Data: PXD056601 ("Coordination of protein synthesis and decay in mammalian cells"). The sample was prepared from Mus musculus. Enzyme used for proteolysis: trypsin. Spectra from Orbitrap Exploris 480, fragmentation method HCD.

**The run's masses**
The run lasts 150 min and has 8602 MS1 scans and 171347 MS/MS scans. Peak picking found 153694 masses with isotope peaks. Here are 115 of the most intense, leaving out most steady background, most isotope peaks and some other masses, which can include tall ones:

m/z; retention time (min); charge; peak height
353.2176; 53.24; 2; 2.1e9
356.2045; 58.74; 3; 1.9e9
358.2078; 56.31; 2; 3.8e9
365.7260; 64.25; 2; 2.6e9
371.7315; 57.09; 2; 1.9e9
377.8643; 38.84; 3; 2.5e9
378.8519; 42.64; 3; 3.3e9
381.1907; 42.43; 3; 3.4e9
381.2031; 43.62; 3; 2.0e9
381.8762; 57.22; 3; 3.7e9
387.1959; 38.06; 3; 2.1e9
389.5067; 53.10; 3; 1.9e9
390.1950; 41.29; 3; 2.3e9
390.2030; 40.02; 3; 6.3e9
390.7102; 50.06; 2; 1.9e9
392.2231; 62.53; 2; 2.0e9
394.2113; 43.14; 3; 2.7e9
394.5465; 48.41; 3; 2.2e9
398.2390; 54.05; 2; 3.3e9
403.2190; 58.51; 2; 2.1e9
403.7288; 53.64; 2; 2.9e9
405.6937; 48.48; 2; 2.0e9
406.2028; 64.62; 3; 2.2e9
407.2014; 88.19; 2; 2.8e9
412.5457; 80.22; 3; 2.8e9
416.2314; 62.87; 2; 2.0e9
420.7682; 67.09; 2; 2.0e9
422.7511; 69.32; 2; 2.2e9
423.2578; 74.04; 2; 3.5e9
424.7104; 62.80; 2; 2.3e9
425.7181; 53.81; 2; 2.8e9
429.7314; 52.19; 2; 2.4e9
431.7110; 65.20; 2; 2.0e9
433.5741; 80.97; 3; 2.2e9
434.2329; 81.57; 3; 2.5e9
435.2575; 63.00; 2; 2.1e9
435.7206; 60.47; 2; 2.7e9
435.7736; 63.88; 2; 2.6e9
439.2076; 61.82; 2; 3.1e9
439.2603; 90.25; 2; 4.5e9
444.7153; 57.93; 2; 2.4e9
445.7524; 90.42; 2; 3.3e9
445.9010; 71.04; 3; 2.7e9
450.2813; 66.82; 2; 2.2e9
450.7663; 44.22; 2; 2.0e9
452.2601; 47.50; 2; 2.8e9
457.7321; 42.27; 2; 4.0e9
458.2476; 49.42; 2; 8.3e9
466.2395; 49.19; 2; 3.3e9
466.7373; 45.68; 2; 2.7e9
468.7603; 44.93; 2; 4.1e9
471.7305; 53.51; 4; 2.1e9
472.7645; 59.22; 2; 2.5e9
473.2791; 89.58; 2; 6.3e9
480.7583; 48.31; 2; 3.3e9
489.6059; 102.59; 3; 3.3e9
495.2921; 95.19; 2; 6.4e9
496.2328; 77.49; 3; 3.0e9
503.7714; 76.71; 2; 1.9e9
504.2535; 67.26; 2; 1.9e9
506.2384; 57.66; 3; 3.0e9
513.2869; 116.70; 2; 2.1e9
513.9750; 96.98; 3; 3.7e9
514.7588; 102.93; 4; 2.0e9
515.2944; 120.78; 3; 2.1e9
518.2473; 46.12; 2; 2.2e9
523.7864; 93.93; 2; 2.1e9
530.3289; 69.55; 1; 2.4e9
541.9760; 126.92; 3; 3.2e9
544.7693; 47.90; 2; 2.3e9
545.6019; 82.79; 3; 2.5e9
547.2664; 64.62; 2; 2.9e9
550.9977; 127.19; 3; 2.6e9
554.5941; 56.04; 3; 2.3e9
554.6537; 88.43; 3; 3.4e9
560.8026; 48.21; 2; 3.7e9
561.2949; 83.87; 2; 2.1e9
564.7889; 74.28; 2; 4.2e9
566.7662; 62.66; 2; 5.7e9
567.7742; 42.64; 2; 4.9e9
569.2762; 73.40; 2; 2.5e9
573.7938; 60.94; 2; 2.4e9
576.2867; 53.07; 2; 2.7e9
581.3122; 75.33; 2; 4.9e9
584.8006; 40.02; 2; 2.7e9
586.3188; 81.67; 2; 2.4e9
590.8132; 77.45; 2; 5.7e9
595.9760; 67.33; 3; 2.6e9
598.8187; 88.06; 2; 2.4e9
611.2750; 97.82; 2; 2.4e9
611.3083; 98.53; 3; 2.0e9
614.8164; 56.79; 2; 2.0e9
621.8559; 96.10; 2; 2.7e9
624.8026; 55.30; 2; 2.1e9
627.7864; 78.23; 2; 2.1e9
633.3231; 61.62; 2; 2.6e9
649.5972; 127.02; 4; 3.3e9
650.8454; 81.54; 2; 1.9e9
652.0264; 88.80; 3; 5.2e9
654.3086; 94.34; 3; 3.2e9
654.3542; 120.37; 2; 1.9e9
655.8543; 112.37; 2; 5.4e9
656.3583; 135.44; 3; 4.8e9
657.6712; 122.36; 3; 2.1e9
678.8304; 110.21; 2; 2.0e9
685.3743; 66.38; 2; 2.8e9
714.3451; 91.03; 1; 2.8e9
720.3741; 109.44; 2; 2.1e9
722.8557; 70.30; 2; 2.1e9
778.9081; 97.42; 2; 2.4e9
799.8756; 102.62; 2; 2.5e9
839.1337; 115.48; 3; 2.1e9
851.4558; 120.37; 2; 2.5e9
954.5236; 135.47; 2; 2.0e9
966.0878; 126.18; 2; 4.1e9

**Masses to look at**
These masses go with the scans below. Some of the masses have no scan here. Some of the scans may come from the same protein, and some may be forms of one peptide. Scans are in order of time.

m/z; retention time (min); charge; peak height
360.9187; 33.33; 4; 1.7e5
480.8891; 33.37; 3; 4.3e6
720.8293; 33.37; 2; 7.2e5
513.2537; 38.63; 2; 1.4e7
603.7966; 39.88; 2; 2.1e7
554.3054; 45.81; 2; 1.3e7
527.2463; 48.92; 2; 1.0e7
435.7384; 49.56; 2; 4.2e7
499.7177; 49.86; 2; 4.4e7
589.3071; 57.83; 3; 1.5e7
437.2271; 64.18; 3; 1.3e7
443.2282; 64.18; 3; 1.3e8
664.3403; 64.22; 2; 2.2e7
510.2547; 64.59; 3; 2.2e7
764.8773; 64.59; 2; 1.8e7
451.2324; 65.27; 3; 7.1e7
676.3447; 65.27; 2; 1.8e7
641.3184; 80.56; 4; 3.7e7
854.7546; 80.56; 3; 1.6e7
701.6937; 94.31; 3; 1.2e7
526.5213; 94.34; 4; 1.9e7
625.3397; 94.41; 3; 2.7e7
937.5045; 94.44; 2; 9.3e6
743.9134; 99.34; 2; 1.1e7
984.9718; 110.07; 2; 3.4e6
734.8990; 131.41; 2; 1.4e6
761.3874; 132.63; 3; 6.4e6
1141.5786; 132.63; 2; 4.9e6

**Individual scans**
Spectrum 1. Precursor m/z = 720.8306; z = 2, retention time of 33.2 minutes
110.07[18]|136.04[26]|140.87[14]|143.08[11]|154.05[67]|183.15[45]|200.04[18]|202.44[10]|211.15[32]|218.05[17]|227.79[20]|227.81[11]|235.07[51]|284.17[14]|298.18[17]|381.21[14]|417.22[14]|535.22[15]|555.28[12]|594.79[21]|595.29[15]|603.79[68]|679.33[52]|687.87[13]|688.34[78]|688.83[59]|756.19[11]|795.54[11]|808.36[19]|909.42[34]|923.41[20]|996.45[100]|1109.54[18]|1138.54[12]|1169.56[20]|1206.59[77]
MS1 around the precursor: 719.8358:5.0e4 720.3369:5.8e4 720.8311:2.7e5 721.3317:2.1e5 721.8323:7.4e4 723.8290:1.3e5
Peaks accounted for:
284.17	y2
679.33	y7
808.36	y8
909.42	y9
996.45	y10
1109.54	y11
555.28	y11(2+)
1206.59	y12
603.79	y12(2+)
235.07	b2
594.79	y12-18(2+)
595.29	y12-17(2+)
688.83	parent-64(2+)
183.15	int(PL-28)
211.15	int(PL)
298.18	int(PLS)
110.07	imm. H
Matches:
  SM[+15.9949]PLSTEGGGSHHK - secure, 99%
Source protein: Heterogeneous nuclear ribonucleoprotein L-like (Hnrnpll, Q921F4)

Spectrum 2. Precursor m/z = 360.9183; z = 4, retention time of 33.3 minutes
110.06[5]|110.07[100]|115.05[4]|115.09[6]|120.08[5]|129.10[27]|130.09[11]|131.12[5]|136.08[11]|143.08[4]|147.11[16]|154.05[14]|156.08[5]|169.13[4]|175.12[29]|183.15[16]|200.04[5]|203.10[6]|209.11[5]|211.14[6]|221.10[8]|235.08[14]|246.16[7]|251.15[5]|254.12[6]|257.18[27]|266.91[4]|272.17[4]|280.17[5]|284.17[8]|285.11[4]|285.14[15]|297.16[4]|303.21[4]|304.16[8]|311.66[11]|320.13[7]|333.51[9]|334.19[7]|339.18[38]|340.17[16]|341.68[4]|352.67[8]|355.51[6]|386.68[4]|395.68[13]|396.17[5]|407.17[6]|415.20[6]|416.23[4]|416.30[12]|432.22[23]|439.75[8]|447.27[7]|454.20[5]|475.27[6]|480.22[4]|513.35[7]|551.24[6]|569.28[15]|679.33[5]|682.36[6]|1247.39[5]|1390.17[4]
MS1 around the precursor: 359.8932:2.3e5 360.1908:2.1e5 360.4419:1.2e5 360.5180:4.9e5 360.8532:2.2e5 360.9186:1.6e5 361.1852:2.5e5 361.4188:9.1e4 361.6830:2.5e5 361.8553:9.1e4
Same neutral mass as scan 1, at another charge and at about the same time. Recurring here: scan 1's b2, y2 and y7.
Peaks accounted for:
147.11	y1
284.17	y2
311.66	y6(2+)
679.33	y7
340.17	y7(2+)
235.08	b2
129.10	y1-18
130.09	y1-17
395.68	y8-18(2+)
396.17	y8-17(2+)
110.07	imm. H
Matches:
  SM[+15.9949]PLSTEGGGSHHK - probable, 90%
Source protein: Heterogeneous nuclear ribonucleoprotein L-like (Hnrnpll, Q921F4)

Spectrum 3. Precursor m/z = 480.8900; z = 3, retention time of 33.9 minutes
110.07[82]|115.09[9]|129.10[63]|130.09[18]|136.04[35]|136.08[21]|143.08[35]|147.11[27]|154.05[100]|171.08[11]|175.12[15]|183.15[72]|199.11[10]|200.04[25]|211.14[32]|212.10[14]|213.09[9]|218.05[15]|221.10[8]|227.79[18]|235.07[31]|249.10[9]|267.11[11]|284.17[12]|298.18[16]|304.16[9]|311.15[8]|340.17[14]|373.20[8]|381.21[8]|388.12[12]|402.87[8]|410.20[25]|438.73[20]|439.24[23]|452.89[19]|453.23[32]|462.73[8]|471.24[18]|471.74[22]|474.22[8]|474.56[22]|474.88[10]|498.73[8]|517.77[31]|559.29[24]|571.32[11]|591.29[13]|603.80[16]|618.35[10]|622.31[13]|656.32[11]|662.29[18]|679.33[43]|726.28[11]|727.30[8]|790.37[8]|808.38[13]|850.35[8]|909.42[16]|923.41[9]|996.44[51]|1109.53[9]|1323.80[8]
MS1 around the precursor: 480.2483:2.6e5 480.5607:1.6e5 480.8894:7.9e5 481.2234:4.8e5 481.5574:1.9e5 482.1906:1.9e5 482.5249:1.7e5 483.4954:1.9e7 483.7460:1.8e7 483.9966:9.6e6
Same neutral mass as scan 1, at another charge. Shared peaks include scan 1's b2, y2, y7, y8, y9, y10, y11 and y12(2+).
Peaks accounted for:
147.11	y1
284.17	y2
622.31	y6
679.33	y7
340.17	y7(2+)
808.38	y8
909.42	y9
996.44	y10
498.73	y10(2+)
1109.53	y11
603.80	y12(2+)
402.87	y12(3+)
235.07	b2
129.10	y1-18
130.09	y1-17
662.29	y7-17
790.37	y8-18
171.08	b2-64
474.88	parent-18(3+)
298.18	int(PLS)
110.07	imm. H
Matches:
  SM[+15.9949]PLSTEGGGSHHK - secure, 99%
Source protein: Heterogeneous nuclear ribonucleoprotein L-like (Hnrnpll, Q921F4)

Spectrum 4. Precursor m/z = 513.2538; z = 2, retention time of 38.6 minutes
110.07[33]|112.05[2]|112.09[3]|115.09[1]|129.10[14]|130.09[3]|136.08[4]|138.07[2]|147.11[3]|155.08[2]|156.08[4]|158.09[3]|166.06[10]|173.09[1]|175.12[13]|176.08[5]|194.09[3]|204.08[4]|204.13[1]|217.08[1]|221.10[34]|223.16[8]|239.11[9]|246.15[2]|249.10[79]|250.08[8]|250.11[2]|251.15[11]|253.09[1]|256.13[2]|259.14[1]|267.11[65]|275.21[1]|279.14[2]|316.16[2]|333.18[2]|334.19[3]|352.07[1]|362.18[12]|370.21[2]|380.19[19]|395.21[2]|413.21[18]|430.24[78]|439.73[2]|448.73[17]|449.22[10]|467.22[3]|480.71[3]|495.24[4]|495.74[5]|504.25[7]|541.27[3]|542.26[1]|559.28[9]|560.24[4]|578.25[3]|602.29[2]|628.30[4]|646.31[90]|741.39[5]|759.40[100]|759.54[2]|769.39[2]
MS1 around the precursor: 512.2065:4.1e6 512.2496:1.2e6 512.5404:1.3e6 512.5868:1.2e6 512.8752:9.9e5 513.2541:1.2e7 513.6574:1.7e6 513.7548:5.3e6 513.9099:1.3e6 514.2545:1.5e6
Peaks accounted for:
175.12	y1
333.18	y3
430.24	y4
559.28	y5
646.31	y6
759.40	y7
448.73	y8(2+)
267.11	b2
380.19	b3
467.22	b4
158.09	y1-17
259.14	y2-17
316.16	y3-17
413.21	y4-17
541.27	y5-18
542.26	y5-17
628.30	y6-18
741.39	y7-18
439.73	y8-18(2+)
249.10	b2-18
362.18	b3-18
578.25	b5-18
239.11	a2
504.25	parent-18(2+)
155.08	int(PG)
217.08	int(SE)
223.16	int(HL-28)
251.15	int(HL)
256.13	int(PGT)
110.07	imm. H
112.09	imm. R-17
Matches:
  EHLSEPGTR - secure, 99%
Source protein: Phospholipase A-2-activating protein (Plaa, P27612)

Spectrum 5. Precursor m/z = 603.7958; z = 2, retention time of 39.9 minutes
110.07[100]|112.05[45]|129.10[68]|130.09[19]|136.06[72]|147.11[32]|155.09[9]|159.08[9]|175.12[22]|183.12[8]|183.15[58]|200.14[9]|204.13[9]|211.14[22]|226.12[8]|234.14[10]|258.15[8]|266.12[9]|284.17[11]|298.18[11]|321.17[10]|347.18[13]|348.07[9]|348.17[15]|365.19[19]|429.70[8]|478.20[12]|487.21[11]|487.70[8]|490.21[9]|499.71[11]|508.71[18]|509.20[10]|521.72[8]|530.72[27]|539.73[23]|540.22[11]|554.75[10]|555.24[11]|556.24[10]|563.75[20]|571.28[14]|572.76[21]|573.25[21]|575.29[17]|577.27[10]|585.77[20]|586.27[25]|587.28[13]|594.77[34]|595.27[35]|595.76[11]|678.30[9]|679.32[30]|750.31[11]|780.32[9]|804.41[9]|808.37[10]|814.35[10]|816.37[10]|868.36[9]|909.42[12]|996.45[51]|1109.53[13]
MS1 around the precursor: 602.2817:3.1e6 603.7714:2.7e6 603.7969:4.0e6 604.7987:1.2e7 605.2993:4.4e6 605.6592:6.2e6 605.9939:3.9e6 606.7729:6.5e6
Relative to scan 2, the neutral mass is about 234.07 Da lighter. Shared peaks include scan 2's y1, y2 and y7.
Peaks accounted for:
147.11	y1
284.17	y2
679.32	y7
808.37	y8
909.42	y9
996.45	y10
1109.53	y11
211.14	b2
298.18	b3
129.10	y1-18
130.09	y1-17
490.21	y10-17(2+)
183.15	a2
110.07	imm. H
Matches:
  PLSTEGGGSHHK - secure, 99%
Source protein: Heterogeneous nuclear ribonucleoprotein L-like (Hnrnpll, Q921F4)

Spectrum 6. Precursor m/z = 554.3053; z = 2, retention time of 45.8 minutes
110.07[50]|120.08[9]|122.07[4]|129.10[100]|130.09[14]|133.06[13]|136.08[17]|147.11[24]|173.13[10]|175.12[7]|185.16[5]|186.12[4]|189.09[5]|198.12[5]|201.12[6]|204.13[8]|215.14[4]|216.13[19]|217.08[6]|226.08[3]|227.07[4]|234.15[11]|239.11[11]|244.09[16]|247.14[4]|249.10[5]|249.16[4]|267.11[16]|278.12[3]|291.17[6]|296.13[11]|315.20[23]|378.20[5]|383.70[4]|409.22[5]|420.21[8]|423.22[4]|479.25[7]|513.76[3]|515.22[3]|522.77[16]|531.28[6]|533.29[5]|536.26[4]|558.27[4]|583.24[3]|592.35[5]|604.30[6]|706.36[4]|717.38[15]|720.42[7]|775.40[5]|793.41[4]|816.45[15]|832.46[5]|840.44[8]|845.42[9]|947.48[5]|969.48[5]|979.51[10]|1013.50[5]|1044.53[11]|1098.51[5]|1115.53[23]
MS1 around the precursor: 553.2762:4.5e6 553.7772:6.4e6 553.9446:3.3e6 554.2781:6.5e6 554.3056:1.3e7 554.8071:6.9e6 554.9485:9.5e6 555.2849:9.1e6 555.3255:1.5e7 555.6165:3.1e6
Peaks accounted for:
147.11	y1
315.20	y3
531.28	y5
717.38	y7
816.45	y8
979.51	y9
793.41	b7
129.10	y1-18
130.09	y1-17
201.12	y2-17
775.40	b7-18
136.08	imm. Y
Matches:
  KYVSVSEPAK - secure, 99%
Source protein: Phospholipase A-2-activating protein (Plaa, P27612)

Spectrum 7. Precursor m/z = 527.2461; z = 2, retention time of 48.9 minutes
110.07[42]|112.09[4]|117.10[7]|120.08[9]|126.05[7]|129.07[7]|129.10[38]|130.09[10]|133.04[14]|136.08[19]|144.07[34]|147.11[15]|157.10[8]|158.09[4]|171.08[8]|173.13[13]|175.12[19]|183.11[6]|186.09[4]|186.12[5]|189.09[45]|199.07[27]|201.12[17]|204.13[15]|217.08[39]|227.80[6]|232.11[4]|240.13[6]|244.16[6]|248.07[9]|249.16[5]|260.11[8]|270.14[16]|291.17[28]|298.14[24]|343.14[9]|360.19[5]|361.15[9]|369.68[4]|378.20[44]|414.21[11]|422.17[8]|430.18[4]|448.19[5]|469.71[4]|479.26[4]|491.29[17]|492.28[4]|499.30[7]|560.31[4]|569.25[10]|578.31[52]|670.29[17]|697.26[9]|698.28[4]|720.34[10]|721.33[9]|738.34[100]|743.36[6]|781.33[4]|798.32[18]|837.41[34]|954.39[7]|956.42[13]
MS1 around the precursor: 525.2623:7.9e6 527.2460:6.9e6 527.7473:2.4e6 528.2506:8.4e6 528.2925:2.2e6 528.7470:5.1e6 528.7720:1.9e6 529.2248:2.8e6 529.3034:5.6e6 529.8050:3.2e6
Peaks accounted for:
147.11	y1
204.13	y2
291.17	y3
378.20	y4
491.29	y5
578.31	y6
738.34	y7
369.68	y7(2+)
837.41	y8
217.08	b2
129.10	y1-18
130.09	y1-17
186.12	y2-18
360.19	y4-18
560.31	y6-18
720.34	y7-18
199.07	b2-18
298.14	b3-18
189.09	a2
173.13	int(TV-28)
183.11	int(TV-18)
201.12	int(TV)
232.11	int(VC[+57.0215]-28)
248.07	int(C[+57.0215]S)
260.11	int(VC[+57.0215])
343.14	int(TVC[+57.0215]-18)
361.15	int(TVC[+57.0215])
448.19	int(TVC[+57.0215]S)
133.04	imm. C(cam)
Matches:
  DTVC[+57.0215]SLSSGK - secure, 99%
Source protein: Phospholipase A-2-activating protein (Plaa, P27612)

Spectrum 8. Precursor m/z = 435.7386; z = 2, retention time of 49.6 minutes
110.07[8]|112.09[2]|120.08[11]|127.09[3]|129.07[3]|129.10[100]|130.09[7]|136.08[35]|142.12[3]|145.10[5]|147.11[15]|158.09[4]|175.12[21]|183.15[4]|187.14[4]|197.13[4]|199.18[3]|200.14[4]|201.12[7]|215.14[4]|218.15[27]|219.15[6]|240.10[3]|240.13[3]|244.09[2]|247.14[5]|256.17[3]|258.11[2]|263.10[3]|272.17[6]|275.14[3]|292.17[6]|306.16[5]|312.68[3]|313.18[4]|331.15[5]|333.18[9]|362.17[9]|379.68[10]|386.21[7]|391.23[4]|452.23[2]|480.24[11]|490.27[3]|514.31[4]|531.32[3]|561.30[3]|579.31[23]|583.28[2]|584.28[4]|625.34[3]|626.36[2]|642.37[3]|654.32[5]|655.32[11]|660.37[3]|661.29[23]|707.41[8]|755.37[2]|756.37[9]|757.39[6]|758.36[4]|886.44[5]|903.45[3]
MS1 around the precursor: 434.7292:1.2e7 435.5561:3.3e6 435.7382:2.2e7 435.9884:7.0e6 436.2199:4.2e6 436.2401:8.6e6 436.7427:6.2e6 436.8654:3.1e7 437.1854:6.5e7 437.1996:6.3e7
Peaks accounted for:
147.11	y1
218.15	y2
333.18	y3
480.24	y4
579.31	y5
707.41	y6
292.17	b2
391.23	b3
129.10	y1-18
130.09	y1-17
200.14	y2-18
201.12	y2-17
561.30	y5-18
275.14	b2-17
362.17	int(VFD)
120.08	imm. F
136.08	imm. Y
Matches:
  YKVFDAK - secure, 99%
Source protein: Heterogeneous nuclear ribonucleoprotein L-like (Hnrnpll, Q921F4)

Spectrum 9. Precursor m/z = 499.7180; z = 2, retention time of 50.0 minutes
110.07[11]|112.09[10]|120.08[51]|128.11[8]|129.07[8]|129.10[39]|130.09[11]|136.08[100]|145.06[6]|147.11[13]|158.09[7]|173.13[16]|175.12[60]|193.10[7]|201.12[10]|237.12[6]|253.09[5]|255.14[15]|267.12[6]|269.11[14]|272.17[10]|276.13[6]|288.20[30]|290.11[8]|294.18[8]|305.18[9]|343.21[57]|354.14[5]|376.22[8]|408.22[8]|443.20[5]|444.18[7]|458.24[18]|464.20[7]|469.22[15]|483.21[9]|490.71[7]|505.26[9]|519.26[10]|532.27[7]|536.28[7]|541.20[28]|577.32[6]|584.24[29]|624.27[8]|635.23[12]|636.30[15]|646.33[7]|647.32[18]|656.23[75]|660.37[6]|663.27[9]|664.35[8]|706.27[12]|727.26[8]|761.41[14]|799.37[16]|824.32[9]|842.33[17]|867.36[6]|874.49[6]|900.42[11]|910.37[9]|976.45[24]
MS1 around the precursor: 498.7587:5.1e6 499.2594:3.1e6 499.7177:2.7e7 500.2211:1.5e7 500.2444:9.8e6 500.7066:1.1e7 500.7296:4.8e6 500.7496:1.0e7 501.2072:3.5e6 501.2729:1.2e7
Peaks accounted for: none
Matches: unassigned
A peptide near this m/z would explain some peaks: VTYMEASAK/2 at m/z 500.24, with y1 147.11, b2 201.12, y3 305.18, y4 376.22, y5 505.26, b5 624.27, y6 636.30, y7 799.37

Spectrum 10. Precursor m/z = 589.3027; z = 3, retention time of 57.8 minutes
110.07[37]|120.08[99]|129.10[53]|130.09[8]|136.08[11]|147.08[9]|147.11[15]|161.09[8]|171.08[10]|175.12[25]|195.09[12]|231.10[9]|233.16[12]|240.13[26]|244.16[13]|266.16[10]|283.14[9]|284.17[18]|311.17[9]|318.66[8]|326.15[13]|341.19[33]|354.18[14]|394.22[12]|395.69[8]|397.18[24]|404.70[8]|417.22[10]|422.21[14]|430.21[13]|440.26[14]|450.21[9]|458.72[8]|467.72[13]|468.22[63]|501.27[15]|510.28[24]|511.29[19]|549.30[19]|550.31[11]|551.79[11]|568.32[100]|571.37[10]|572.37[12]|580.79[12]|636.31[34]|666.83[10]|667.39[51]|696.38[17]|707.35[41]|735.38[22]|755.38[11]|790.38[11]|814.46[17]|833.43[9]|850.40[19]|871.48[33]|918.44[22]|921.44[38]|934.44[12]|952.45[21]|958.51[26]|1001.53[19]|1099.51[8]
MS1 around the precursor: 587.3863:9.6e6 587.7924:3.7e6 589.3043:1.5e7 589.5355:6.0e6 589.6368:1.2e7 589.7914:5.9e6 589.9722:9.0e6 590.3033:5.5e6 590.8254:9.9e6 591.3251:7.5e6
Peaks accounted for:
147.11	y1
284.17	y2
341.19	y3
440.26	y4
511.29	y5
568.32	y6
667.39	y7
814.46	y8
871.48	y9
958.51	y10
326.15	b3
397.18	b4
468.22	b5
283.14	b6(2+)
636.31	b7
318.66	b7(2+)
707.35	b8
354.18	b8(2+)
404.70	b9(2+)
952.45	b11
1099.51	b12
129.10	y1-18
130.09	y1-17
266.16	y2-18
171.08	b2-18
450.21	b5-18
790.38	b9-18
395.69	b9-18(2+)
934.44	b11-18
467.72	b11-18(2+)
161.09	a2
195.09	int(GH)
240.13	int(AAP)
311.17	int(AAPA)
110.07	imm. H
120.08	imm. F
Matches:
  TSHAAPAATSGFVGAVGHK - secure, 99%
Source protein: Peroxisomal multifunctional enzyme type 2 (Hsd17b4, P51660)

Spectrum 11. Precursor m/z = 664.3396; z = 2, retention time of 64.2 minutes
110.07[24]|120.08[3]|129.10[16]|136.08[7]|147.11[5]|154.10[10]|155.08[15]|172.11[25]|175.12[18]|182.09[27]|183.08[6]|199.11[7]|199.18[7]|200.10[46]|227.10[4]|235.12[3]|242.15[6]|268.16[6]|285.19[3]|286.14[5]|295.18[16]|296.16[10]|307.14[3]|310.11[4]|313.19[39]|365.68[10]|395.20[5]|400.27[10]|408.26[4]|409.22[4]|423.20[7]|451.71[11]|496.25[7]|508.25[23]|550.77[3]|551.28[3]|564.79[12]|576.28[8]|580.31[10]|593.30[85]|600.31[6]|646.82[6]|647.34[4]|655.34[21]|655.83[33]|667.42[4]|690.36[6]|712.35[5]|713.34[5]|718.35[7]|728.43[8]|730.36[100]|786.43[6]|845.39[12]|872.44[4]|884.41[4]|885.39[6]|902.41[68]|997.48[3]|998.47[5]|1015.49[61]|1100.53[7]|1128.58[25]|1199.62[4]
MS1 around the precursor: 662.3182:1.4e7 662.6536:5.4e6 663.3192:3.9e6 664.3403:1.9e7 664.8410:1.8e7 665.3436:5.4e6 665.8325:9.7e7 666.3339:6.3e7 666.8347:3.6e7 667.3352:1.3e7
Peaks accounted for:
175.12	y1
496.25	y4
593.30	y5
730.36	y6
365.68	y6(2+)
845.39	y7
423.20	y7(2+)
902.41	y8
451.71	y8(2+)
1015.49	y9
508.25	y9(2+)
1128.58	y10
564.79	y10(2+)
1199.62	y11
600.31	y11(2+)
200.10	b2
313.19	b3
576.28	y5-17
712.35	y6-18
884.41	y8-18
885.39	y8-17
997.48	y9-18
998.47	y9-17
182.09	b2-18
183.08	b2-17
295.18	b3-18
296.16	b3-17
408.26	b4-18
580.31	b6-18
718.35	b7-17
172.11	a2
285.19	a3
655.34	parent-18(2+)
655.83	parent-17(2+)
235.12	int(HP)
286.14	int(LGD)
110.07	imm. H
120.08	imm. F
Matches:
  QAILGDHPSSFR - secure, 99%
Source protein: Heterogeneous nuclear ribonucleoprotein L-like (Hnrnpll, Q921F4)

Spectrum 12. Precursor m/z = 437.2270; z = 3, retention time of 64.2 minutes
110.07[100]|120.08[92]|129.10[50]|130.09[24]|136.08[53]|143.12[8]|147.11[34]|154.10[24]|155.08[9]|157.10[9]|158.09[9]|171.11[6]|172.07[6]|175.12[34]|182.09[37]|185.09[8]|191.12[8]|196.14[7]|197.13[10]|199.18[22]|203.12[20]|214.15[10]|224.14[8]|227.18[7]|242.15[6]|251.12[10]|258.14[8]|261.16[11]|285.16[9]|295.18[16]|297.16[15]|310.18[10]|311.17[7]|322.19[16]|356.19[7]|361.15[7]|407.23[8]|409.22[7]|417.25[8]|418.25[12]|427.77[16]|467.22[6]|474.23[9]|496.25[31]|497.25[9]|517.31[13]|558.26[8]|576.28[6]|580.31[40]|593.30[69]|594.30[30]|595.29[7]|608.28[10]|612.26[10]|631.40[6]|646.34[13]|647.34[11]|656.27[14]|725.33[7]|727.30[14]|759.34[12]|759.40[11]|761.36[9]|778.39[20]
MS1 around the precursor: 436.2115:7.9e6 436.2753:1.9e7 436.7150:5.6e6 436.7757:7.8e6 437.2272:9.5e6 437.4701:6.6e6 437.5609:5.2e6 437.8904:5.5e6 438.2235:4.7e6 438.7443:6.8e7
Relative to scan 11, the neutral mass is about 18.01 Da lighter. Shared peaks include that scan's y1, y4 and y5.
Peaks accounted for:
175.12	y1
322.19	y2
409.22	y3
496.25	y4
593.30	y5
297.16	y5(2+)
580.31	b6
158.09	y1-17
576.28	y5-17
182.09	b2-18
295.18	b3-18
143.12	int(LG-28)
157.10	int(PS-28)
171.11	int(LG)
185.09	int(PS)
199.18	int(IL-28)
227.18	int(IL)
110.07	imm. H
120.08	imm. F
Matches:
  QAILGD[-18.0106]HPSSFR - favoured, 70%
  none of these - outside chance, 30%
Source protein: Heterogeneous nuclear ribonucleoprotein L-like (Hnrnpll, Q921F4), if the peptide is right

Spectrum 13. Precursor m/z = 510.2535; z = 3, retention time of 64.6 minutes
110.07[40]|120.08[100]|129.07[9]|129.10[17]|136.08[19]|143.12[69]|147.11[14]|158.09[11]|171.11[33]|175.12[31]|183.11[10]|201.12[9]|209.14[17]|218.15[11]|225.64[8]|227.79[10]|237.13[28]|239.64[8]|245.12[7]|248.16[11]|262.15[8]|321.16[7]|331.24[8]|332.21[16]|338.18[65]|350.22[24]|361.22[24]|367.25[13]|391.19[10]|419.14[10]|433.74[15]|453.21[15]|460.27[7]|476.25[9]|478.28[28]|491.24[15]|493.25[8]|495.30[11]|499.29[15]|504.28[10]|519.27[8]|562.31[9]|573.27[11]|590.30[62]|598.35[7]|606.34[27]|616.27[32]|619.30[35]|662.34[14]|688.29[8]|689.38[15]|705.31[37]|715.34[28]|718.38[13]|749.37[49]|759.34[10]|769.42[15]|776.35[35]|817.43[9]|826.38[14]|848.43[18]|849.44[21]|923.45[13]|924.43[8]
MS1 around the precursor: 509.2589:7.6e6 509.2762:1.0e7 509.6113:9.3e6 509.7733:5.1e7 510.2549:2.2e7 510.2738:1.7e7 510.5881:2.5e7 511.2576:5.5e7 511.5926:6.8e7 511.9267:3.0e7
Peaks accounted for:
175.12	y1
262.15	y2
361.22	y3
476.25	y4
590.30	y5
705.31	y6
776.35	y7
237.13	b2
350.22	b3
478.28	b4
239.64	b4(2+)
606.34	b5
158.09	y1-17
245.12	y2-17
688.29	y6-17
759.34	y7-17
453.21	y8-18(2+)
332.21	b3-18
460.27	b4-18
209.14	a2
110.07	imm. H
120.08	imm. F
Matches:
  HVLQQFADNDVSR - secure, 99%
Source protein: Peroxisomal multifunctional enzyme type 2 (Hsd17b4, P51660)

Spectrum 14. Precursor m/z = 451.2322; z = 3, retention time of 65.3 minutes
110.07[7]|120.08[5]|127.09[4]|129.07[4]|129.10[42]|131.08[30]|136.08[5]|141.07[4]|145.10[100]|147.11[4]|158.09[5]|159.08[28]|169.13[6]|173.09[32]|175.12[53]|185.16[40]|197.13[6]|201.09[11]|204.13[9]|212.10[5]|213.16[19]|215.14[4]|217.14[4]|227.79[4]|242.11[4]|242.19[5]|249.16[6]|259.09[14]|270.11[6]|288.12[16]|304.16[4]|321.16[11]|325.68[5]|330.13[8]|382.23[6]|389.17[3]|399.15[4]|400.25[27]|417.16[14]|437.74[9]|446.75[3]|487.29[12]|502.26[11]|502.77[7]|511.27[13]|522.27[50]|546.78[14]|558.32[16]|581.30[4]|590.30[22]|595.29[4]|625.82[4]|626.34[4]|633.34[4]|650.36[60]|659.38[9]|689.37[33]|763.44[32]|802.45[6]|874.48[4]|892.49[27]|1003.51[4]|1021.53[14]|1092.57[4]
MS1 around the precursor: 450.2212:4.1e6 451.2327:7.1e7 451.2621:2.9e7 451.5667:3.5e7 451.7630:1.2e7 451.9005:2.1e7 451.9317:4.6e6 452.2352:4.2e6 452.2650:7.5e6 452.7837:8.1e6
Peaks accounted for:
175.12	y1
304.16	y2
522.27	y4
650.36	y5
325.68	y5(2+)
763.44	y6
892.49	y7
446.75	y7(2+)
1021.53	y8
511.27	y8(2+)
1092.57	y9
546.78	y9(2+)
590.30	y10(2+)
625.82	y11(2+)
173.09	b2
158.09	y1-17
874.48	y7-18
437.74	y7-18(2+)
1003.51	y8-18
581.30	y10-18(2+)
242.11	b3-18
145.10	a2
131.08	int(AS-28)
141.07	int(AS-18)
159.08	int(AS)
201.09	int(AE)
242.19	int(IK)
259.09	int(EE)
270.11	int(SAE-18)
288.12	int(SAE)
330.13	int(AEE)
417.16	int(SAEE)
120.08	imm. F
Matches:
  TASAEEIKAFER - secure, 99%
Source protein: Phospholipase A-2-activating protein (Plaa, P27612)
Another precursor seems to contribute: VLMASPVGK/2 at m/z 451.26, with y1 147.11, y2 204.13, b2 213.16, y4 400.25, y5 487.29, y6 558.32, y7 689.37, y8 802.45

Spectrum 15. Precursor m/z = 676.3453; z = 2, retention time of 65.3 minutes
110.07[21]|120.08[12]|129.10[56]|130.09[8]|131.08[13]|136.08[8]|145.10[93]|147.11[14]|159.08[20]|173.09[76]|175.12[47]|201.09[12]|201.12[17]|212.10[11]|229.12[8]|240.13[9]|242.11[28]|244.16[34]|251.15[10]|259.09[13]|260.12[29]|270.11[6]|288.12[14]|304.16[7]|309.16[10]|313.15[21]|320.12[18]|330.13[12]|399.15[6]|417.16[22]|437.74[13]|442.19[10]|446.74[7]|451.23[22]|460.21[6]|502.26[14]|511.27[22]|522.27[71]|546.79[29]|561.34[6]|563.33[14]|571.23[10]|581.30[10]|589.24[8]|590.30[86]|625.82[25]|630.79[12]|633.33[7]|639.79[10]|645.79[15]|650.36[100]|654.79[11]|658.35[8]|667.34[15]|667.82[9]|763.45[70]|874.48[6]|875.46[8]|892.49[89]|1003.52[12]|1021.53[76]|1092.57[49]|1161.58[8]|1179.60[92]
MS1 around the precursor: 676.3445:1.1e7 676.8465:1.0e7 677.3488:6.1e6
The same neutral mass as scan 14, at another charge and at about the same time. The peaks in common include that scan's y7, y7(2+), y8, y8(2+), y9, y9(2+), y10(2+) and y11(2+).
Peaks accounted for:
175.12	y1
304.16	y2
451.23	y3
522.27	y4
650.36	y5
763.45	y6
892.49	y7
446.74	y7(2+)
1021.53	y8
511.27	y8(2+)
1092.57	y9
546.79	y9(2+)
1179.60	y10
590.30	y10(2+)
625.82	y11(2+)
173.09	b2
260.12	b3
460.21	b5
589.24	b6
633.33	y5-17
874.48	y7-18
875.46	y7-17
437.74	y7-18(2+)
1003.52	y8-18
502.26	y8-18(2+)
1161.58	y10-18
581.30	y10-18(2+)
242.11	b3-18
313.15	b4-18
442.19	b5-18
145.10	a2
667.34	parent-18(2+)
131.08	int(AS-28)
159.08	int(AS)
201.09	int(AE)
259.09	int(EE)
270.11	int(SAE-18)
288.12	int(SAE)
330.13	int(AEE)
417.16	int(SAEE)
120.08	imm. F
Matches:
  TASAEEIKAFER - secure, 99%
Source protein: Phospholipase A-2-activating protein (Plaa, P27612)

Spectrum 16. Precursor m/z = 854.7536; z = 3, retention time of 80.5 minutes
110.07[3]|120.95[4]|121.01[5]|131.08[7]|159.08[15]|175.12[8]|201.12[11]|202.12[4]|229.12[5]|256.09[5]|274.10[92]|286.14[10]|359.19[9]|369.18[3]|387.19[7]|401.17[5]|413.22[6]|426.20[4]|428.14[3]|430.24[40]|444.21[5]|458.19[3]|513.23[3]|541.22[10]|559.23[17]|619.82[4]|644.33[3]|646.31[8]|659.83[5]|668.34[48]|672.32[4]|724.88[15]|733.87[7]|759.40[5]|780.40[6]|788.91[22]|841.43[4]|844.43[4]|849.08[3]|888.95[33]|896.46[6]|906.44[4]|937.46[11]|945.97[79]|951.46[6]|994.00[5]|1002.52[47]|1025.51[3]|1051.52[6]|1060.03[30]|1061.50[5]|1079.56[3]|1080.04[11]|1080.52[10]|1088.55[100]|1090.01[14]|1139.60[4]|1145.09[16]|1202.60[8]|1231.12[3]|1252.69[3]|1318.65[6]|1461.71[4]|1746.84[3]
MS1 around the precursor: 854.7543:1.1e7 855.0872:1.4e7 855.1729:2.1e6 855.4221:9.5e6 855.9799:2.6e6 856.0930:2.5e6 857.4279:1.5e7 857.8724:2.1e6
Relative to scan 4, the neutral mass is about 1536.75 Da heavier. Shared peaks include scan 4's y1, y4, y6 and y7.
Peaks accounted for:
175.12	y1
430.24	y4
646.31	y6
759.40	y7
896.46	y8
1025.51	y9
619.82	y11(2+)
668.34	y12(2+)
724.88	y13(2+)
788.91	y14(2+)
888.95	y16(2+)
945.97	y17(2+)
1002.52	y18(2+)
1060.03	y19(2+)
1088.55	y20(2+)
1145.09	y21(2+)
1202.60	y22(2+)
159.08	b2
274.10	b3
387.19	b4
444.21	b5
559.23	b6
672.32	b7
413.22	y4-17
1318.65	y12-17
659.83	y12-17(2+)
780.40	y14-17(2+)
844.43	y15-18(2+)
937.46	y17-17(2+)
994.00	y18-17(2+)
1051.52	y19-17(2+)
1080.04	y20-17(2+)
256.09	b3-18
369.18	b4-18
426.20	b5-18
541.22	b6-18
131.08	a2
359.19	a4
644.33	a7
849.08	parent-17(3+)
201.12	int(LS)
229.12	int(DL)
286.14	int(GDL)
401.17	int(DLGD)
110.07	imm. H
Matches:
  TGDLGDINAEQLPGREHLSEPGTR - secure, 99%
Source protein: Phospholipase A-2-activating protein (Plaa, P27612)

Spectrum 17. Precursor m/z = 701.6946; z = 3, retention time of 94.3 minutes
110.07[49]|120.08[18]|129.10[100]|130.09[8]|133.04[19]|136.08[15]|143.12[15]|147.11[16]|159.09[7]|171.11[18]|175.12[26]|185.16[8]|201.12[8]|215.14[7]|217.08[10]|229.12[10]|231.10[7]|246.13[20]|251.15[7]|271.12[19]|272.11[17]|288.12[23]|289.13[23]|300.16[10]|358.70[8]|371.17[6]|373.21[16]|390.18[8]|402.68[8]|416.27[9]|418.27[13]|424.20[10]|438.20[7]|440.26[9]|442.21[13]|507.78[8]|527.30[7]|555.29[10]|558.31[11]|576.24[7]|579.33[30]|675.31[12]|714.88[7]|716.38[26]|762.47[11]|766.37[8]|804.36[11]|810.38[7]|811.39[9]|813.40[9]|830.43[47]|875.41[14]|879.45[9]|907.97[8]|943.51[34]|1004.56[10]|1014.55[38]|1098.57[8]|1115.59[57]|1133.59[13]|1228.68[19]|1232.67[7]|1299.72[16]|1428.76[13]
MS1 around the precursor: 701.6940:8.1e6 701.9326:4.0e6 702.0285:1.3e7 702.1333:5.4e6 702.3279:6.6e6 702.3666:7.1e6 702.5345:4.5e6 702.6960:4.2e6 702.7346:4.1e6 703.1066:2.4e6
Peaks accounted for:
175.12	y1
416.27	y3
579.33	y4
716.38	y5
358.70	y5(2+)
830.43	y6
943.51	y7
1014.55	y8
507.78	y8(2+)
1115.59	y9
1228.68	y10
1299.72	y11
1428.76	y12
714.88	y12(2+)
907.97	y16(2+)
289.13	b2
390.18	b3
576.24	b5
675.31	b6
804.36	b7
402.68	b7(2+)
438.20	b8(2+)
813.40	y6-17
1098.57	y9-17
271.12	b2-18
272.11	b2-17
133.04	a1
143.12	int(AV-28)
171.11	int(AV)
201.12	int(VE-28)
215.14	int(LT)
217.08	int(TD)
229.12	int(VE)
288.12	int(TDA)
300.16	int(AVE)
110.07	imm. H
136.08	imm. Y
Matches:
  C[+57.0215]KTDAVEALTALNHYQIR - secure, 99%
Source protein: Heterogeneous nuclear ribonucleoprotein L-like (Hnrnpll, Q921F4)

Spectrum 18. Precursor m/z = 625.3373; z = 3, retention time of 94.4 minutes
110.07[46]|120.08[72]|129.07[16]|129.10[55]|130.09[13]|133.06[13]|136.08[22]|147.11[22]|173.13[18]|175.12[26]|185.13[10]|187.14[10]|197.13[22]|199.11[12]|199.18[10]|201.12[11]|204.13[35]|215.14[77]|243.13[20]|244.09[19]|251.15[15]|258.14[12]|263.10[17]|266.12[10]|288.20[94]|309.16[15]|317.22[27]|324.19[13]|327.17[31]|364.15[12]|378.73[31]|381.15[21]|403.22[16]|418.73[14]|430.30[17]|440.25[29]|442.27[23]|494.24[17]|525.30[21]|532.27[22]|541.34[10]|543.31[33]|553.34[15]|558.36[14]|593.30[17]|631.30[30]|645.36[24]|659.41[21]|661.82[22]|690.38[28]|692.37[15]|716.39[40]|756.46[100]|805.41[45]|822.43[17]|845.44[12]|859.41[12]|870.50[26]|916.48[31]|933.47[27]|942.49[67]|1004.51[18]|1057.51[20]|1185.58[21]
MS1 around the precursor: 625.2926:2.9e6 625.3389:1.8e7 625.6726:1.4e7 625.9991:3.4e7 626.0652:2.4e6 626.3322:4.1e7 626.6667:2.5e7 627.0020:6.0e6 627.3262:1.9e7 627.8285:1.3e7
Peaks accounted for:
147.11	y1
204.13	y2
317.22	y3
430.30	y4
558.36	y5
659.41	y6
756.46	y7
378.73	y7(2+)
870.50	y8
258.14	b2
442.27	b4
543.31	b5
690.38	b6
805.41	b7
933.47	b8
1004.51	b9
129.10	y1-18
130.09	y1-17
541.34	y5-17
525.30	b5-18
309.16	int(PTQ-18)
327.17	int(PTQ)
364.15	int(TFD)
440.25	int(PTQI)
553.34	int(PTQIL)
120.08	imm. F
Matches:
  KEALTFDQANPTQILGK - secure, 99%
Source protein: Phospholipase A-2-activating protein (Plaa, P27612)

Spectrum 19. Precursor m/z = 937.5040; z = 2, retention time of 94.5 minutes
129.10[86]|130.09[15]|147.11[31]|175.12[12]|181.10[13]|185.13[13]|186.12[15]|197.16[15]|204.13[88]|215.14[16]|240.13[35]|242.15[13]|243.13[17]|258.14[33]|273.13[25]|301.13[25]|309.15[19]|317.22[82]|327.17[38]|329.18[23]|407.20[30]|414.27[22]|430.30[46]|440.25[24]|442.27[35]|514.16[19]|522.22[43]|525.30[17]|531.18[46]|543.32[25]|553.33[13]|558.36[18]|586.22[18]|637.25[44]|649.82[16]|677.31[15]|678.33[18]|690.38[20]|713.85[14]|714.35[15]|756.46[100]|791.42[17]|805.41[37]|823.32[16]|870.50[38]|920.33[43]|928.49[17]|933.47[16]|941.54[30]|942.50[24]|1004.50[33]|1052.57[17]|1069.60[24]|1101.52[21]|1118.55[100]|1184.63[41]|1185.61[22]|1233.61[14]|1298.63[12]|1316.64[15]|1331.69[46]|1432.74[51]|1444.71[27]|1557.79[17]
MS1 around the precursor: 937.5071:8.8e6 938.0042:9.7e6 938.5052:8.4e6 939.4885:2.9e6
Same neutral mass as scan 18, in a different charge state and at about the same time. The peaks in common include scan 18's b9, y1, y2, y3, y4, y5, y7 and y8.
Peaks accounted for:
147.11	y1
204.13	y2
317.22	y3
430.30	y4
558.36	y5
756.46	y7
870.50	y8
941.54	y9
1069.60	y10
1184.63	y11
1331.69	y12
1432.74	y13
258.14	b2
329.18	b3
442.27	b4
543.32	b5
690.38	b6
805.41	b7
933.47	b8
1004.50	b9
1118.55	b10
1316.64	b12
1444.71	b13
1557.79	b14
129.10	y1-18
130.09	y1-17
186.12	y2-18
1052.57	y10-17
240.13	b2-18
525.30	b5-18
1101.52	b10-17
1298.63	b12-18
649.82	b12-18(2+)
713.85	b13-18(2+)
714.35	b13-17(2+)
414.27	a4
185.13	int(AL)
215.14	int(LT)
242.15	int(QI)
309.15	int(PTQ-18)
327.17	int(PTQ)
440.25	int(PTQI)
553.33	int(PTQIL)
Matches:
  KEALTFDQANPTQILGK - secure, 99%
Source protein: Phospholipase A-2-activating protein (Plaa, P27612)

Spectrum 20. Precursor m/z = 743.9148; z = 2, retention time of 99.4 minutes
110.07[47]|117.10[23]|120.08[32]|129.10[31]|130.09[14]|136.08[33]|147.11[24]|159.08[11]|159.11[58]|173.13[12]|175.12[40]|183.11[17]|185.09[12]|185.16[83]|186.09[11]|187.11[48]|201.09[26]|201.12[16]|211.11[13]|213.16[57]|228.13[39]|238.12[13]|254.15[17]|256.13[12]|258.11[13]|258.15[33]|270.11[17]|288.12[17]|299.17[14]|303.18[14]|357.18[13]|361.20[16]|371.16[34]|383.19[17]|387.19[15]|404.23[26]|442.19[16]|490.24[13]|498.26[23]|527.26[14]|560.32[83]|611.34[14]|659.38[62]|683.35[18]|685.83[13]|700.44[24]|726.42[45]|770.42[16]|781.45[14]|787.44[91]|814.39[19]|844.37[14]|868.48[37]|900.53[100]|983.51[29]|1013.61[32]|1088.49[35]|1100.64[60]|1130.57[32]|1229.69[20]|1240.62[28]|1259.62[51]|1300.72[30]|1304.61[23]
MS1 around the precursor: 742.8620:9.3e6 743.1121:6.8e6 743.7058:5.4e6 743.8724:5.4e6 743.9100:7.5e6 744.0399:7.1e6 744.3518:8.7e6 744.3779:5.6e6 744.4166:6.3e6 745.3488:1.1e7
Peaks accounted for:
175.12	y1
303.18	y2
404.23	y3
560.32	y5
659.38	y6
787.44	y7
900.53	y8
1013.61	y9
1100.64	y10
1229.69	y11
1300.72	y12
187.11	b2
258.15	b3
770.42	y7-17
159.11	a2
270.11	int(AES-18)
288.12	int(AES)
Matches:
  SVAESLLQVGVTQR - secure, 99%
Source protein: Prenylcysteine oxidase 1-like (Pcyox1l, Q8C7K6)

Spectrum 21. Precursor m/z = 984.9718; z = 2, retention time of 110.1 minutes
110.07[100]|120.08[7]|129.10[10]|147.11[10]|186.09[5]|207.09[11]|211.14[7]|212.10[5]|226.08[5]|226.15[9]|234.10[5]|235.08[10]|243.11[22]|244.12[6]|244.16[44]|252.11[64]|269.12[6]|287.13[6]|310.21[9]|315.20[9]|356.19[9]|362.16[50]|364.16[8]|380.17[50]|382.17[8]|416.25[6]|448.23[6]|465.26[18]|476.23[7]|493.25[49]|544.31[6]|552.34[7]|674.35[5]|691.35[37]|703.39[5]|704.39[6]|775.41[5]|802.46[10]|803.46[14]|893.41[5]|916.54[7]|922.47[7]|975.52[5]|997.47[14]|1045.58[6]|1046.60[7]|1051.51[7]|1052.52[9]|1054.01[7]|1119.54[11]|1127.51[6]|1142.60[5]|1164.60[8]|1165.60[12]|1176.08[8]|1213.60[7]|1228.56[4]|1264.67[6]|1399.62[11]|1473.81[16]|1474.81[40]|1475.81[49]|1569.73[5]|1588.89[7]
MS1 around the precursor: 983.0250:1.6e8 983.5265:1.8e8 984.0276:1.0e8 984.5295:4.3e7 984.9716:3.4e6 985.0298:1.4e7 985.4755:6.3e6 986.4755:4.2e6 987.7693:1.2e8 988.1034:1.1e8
Peaks accounted for:
691.35	y7
893.41	y9
1127.51	y11
1228.56	y12
1399.62	y14
1569.73	y16
186.09	b2
287.13	b3
269.12	b3-18
120.08	imm. F
Matches:
  GQTLGLGNTSFSDPFTGGGR - probable, 90%
Source protein: Phospholipase A-2-activating protein (Plaa, P27612)

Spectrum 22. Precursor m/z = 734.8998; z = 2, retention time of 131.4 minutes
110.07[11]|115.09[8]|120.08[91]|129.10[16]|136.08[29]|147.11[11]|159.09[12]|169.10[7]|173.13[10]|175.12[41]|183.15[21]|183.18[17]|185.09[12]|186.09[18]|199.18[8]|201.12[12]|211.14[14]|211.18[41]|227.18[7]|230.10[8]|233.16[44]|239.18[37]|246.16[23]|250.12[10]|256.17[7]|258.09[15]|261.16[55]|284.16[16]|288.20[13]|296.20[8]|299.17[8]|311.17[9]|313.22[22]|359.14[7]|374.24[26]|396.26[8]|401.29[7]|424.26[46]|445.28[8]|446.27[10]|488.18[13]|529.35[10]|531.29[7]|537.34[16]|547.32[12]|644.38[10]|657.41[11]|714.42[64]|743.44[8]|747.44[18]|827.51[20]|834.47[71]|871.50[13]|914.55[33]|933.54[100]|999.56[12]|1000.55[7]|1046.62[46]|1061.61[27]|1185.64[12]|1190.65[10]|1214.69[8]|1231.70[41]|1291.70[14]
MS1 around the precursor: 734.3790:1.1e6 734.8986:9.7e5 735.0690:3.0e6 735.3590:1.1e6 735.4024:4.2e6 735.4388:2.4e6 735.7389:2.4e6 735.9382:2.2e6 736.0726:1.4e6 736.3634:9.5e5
Peaks accounted for:
175.12	y1
246.16	y2
531.29	y5
644.38	y6
743.44	y7
871.50	y8
999.56	y9
1185.64	y10
185.09	b2
284.16	b3
256.17	a3
159.09	imm. W
Matches:
  [+42.0106]-AAVWQQVLAVDAR - probable, 90%
Source protein: WD repeat-containing protein 13 (Wdr13, Q91V09)

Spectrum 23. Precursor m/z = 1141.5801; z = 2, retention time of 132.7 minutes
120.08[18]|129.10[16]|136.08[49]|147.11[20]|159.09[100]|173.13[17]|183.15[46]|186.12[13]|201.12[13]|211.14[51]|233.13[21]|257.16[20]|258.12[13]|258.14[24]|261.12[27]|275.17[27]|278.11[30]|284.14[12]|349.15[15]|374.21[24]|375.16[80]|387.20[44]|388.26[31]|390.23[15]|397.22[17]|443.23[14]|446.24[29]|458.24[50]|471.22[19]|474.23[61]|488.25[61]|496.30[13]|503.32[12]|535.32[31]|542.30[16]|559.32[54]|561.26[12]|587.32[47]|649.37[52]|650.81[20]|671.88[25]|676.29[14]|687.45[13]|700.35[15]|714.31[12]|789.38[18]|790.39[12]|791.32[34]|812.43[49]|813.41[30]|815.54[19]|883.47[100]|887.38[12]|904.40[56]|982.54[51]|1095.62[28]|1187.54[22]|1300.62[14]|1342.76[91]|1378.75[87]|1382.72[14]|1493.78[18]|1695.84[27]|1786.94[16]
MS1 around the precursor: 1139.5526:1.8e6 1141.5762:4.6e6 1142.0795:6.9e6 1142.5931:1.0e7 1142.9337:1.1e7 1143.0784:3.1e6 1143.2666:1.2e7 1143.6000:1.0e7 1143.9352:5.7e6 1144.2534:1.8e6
Peaks accounted for:
147.11	y1
275.17	y2
388.26	y3
535.32	y4
649.37	y5
812.43	y6
883.47	y7
982.54	y8
1095.62	y9
1378.75	y11
1493.78	y12
1695.84	y14
211.14	b2
374.21	b3
488.25	b4
587.32	b5
789.38	b7
904.40	b8
1187.54	b10
1300.62	b11
129.10	y1-18
257.16	y2-18
258.14	y2-17
471.22	b4-17
887.38	b8-17
183.15	a2
559.32	a5
233.13	int(PY-28)
261.12	int(PY)
278.11	int(YN)
284.14	int(PW)
349.15	int(AYN)
375.16	int(PYN)
397.22	int(PWL)
474.23	int(PYNV)
561.26	int(PYNVS)
676.29	int(PYNVSD)
120.08	imm. F
136.08	imm. Y
159.09	imm. W
Matches:
  LPYNVSDDPWLVAYNFLQK - secure, 98%
Source protein: Phospholipase A-2-activating protein (Plaa, P27612)

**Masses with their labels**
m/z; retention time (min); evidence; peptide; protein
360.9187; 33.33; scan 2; SM[+15.9949]PLSTEGGGSHHK; Hnrnpll
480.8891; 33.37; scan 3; SM[+15.9949]PLSTEGGGSHHK; Hnrnpll
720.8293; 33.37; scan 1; SM[+15.9949]PLSTEGGGSHHK; Hnrnpll
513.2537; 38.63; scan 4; EHLSEPGTR; Plaa
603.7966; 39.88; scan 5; PLSTEGGGSHHK; Hnrnpll
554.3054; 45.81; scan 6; KYVSVSEPAK; Plaa
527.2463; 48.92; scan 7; DTVC[+57.0215]SLSSGK; Plaa
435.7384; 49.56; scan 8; YKVFDAK; Hnrnpll
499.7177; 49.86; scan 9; unassigned; -
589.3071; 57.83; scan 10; TSHAAPAATSGFVGAVGHK; Hsd17b4
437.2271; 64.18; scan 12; QAILGD[-18.0106]HPSSFR (uncertain); Hnrnpll, if the peptide is right
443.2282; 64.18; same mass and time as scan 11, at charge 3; QAILGDHPSSFR; Hnrnpll
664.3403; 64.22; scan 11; QAILGDHPSSFR; Hnrnpll
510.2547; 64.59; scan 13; HVLQQFADNDVSR; Hsd17b4
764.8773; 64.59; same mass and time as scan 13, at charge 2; HVLQQFADNDVSR; Hsd17b4
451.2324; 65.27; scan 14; TASAEEIKAFER; Plaa
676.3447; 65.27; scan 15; TASAEEIKAFER; Plaa
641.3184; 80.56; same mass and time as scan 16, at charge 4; TGDLGDINAEQLPGREHLSEPGTR; Plaa
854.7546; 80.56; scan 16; TGDLGDINAEQLPGREHLSEPGTR; Plaa
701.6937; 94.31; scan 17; C[+57.0215]KTDAVEALTALNHYQIR; Hnrnpll
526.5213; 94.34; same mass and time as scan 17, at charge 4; C[+57.0215]KTDAVEALTALNHYQIR; Hnrnpll
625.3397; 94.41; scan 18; KEALTFDQANPTQILGK; Plaa
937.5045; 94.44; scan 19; KEALTFDQANPTQILGK; Plaa
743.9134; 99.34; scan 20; SVAESLLQVGVTQR; Pcyox1l
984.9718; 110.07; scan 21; GQTLGLGNTSFSDPFTGGGR; Plaa
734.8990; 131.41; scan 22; [+42.0106]-AAVWQQVLAVDAR; Wdr13
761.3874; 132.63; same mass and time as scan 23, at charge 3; LPYNVSDDPWLVAYNFLQK; Plaa
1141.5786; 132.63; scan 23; LPYNVSDDPWLVAYNFLQK; Plaa

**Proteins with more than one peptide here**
- Scans 1, 2, 3, 5, 8, 11 and 17: 5 peptides of Heterogeneous nuclear ribonucleoprotein L-like (Hnrnpll, Q921F4). These scans cover residues 107-120, 325-336, 534-540 and 554-571 of its 591 residues. Scan 12 may belong here too.
- Scans 4, 6, 7, 14, 15, 16, 18, 19, 21 and 23: 8 peptides of Phospholipase A-2-activating protein (Plaa, P27612). These scans cover residues 113-122, 304-315, 326-349, 418-436, 457-476, 538-554 and 773-782 of its 794 residues.
- Scans 10 and 13: 2 peptides of Peroxisomal multifunctional enzyme type 2 (Hsd17b4, P51660). These scans cover residues 312-330 and 542-554 of its 735 residues.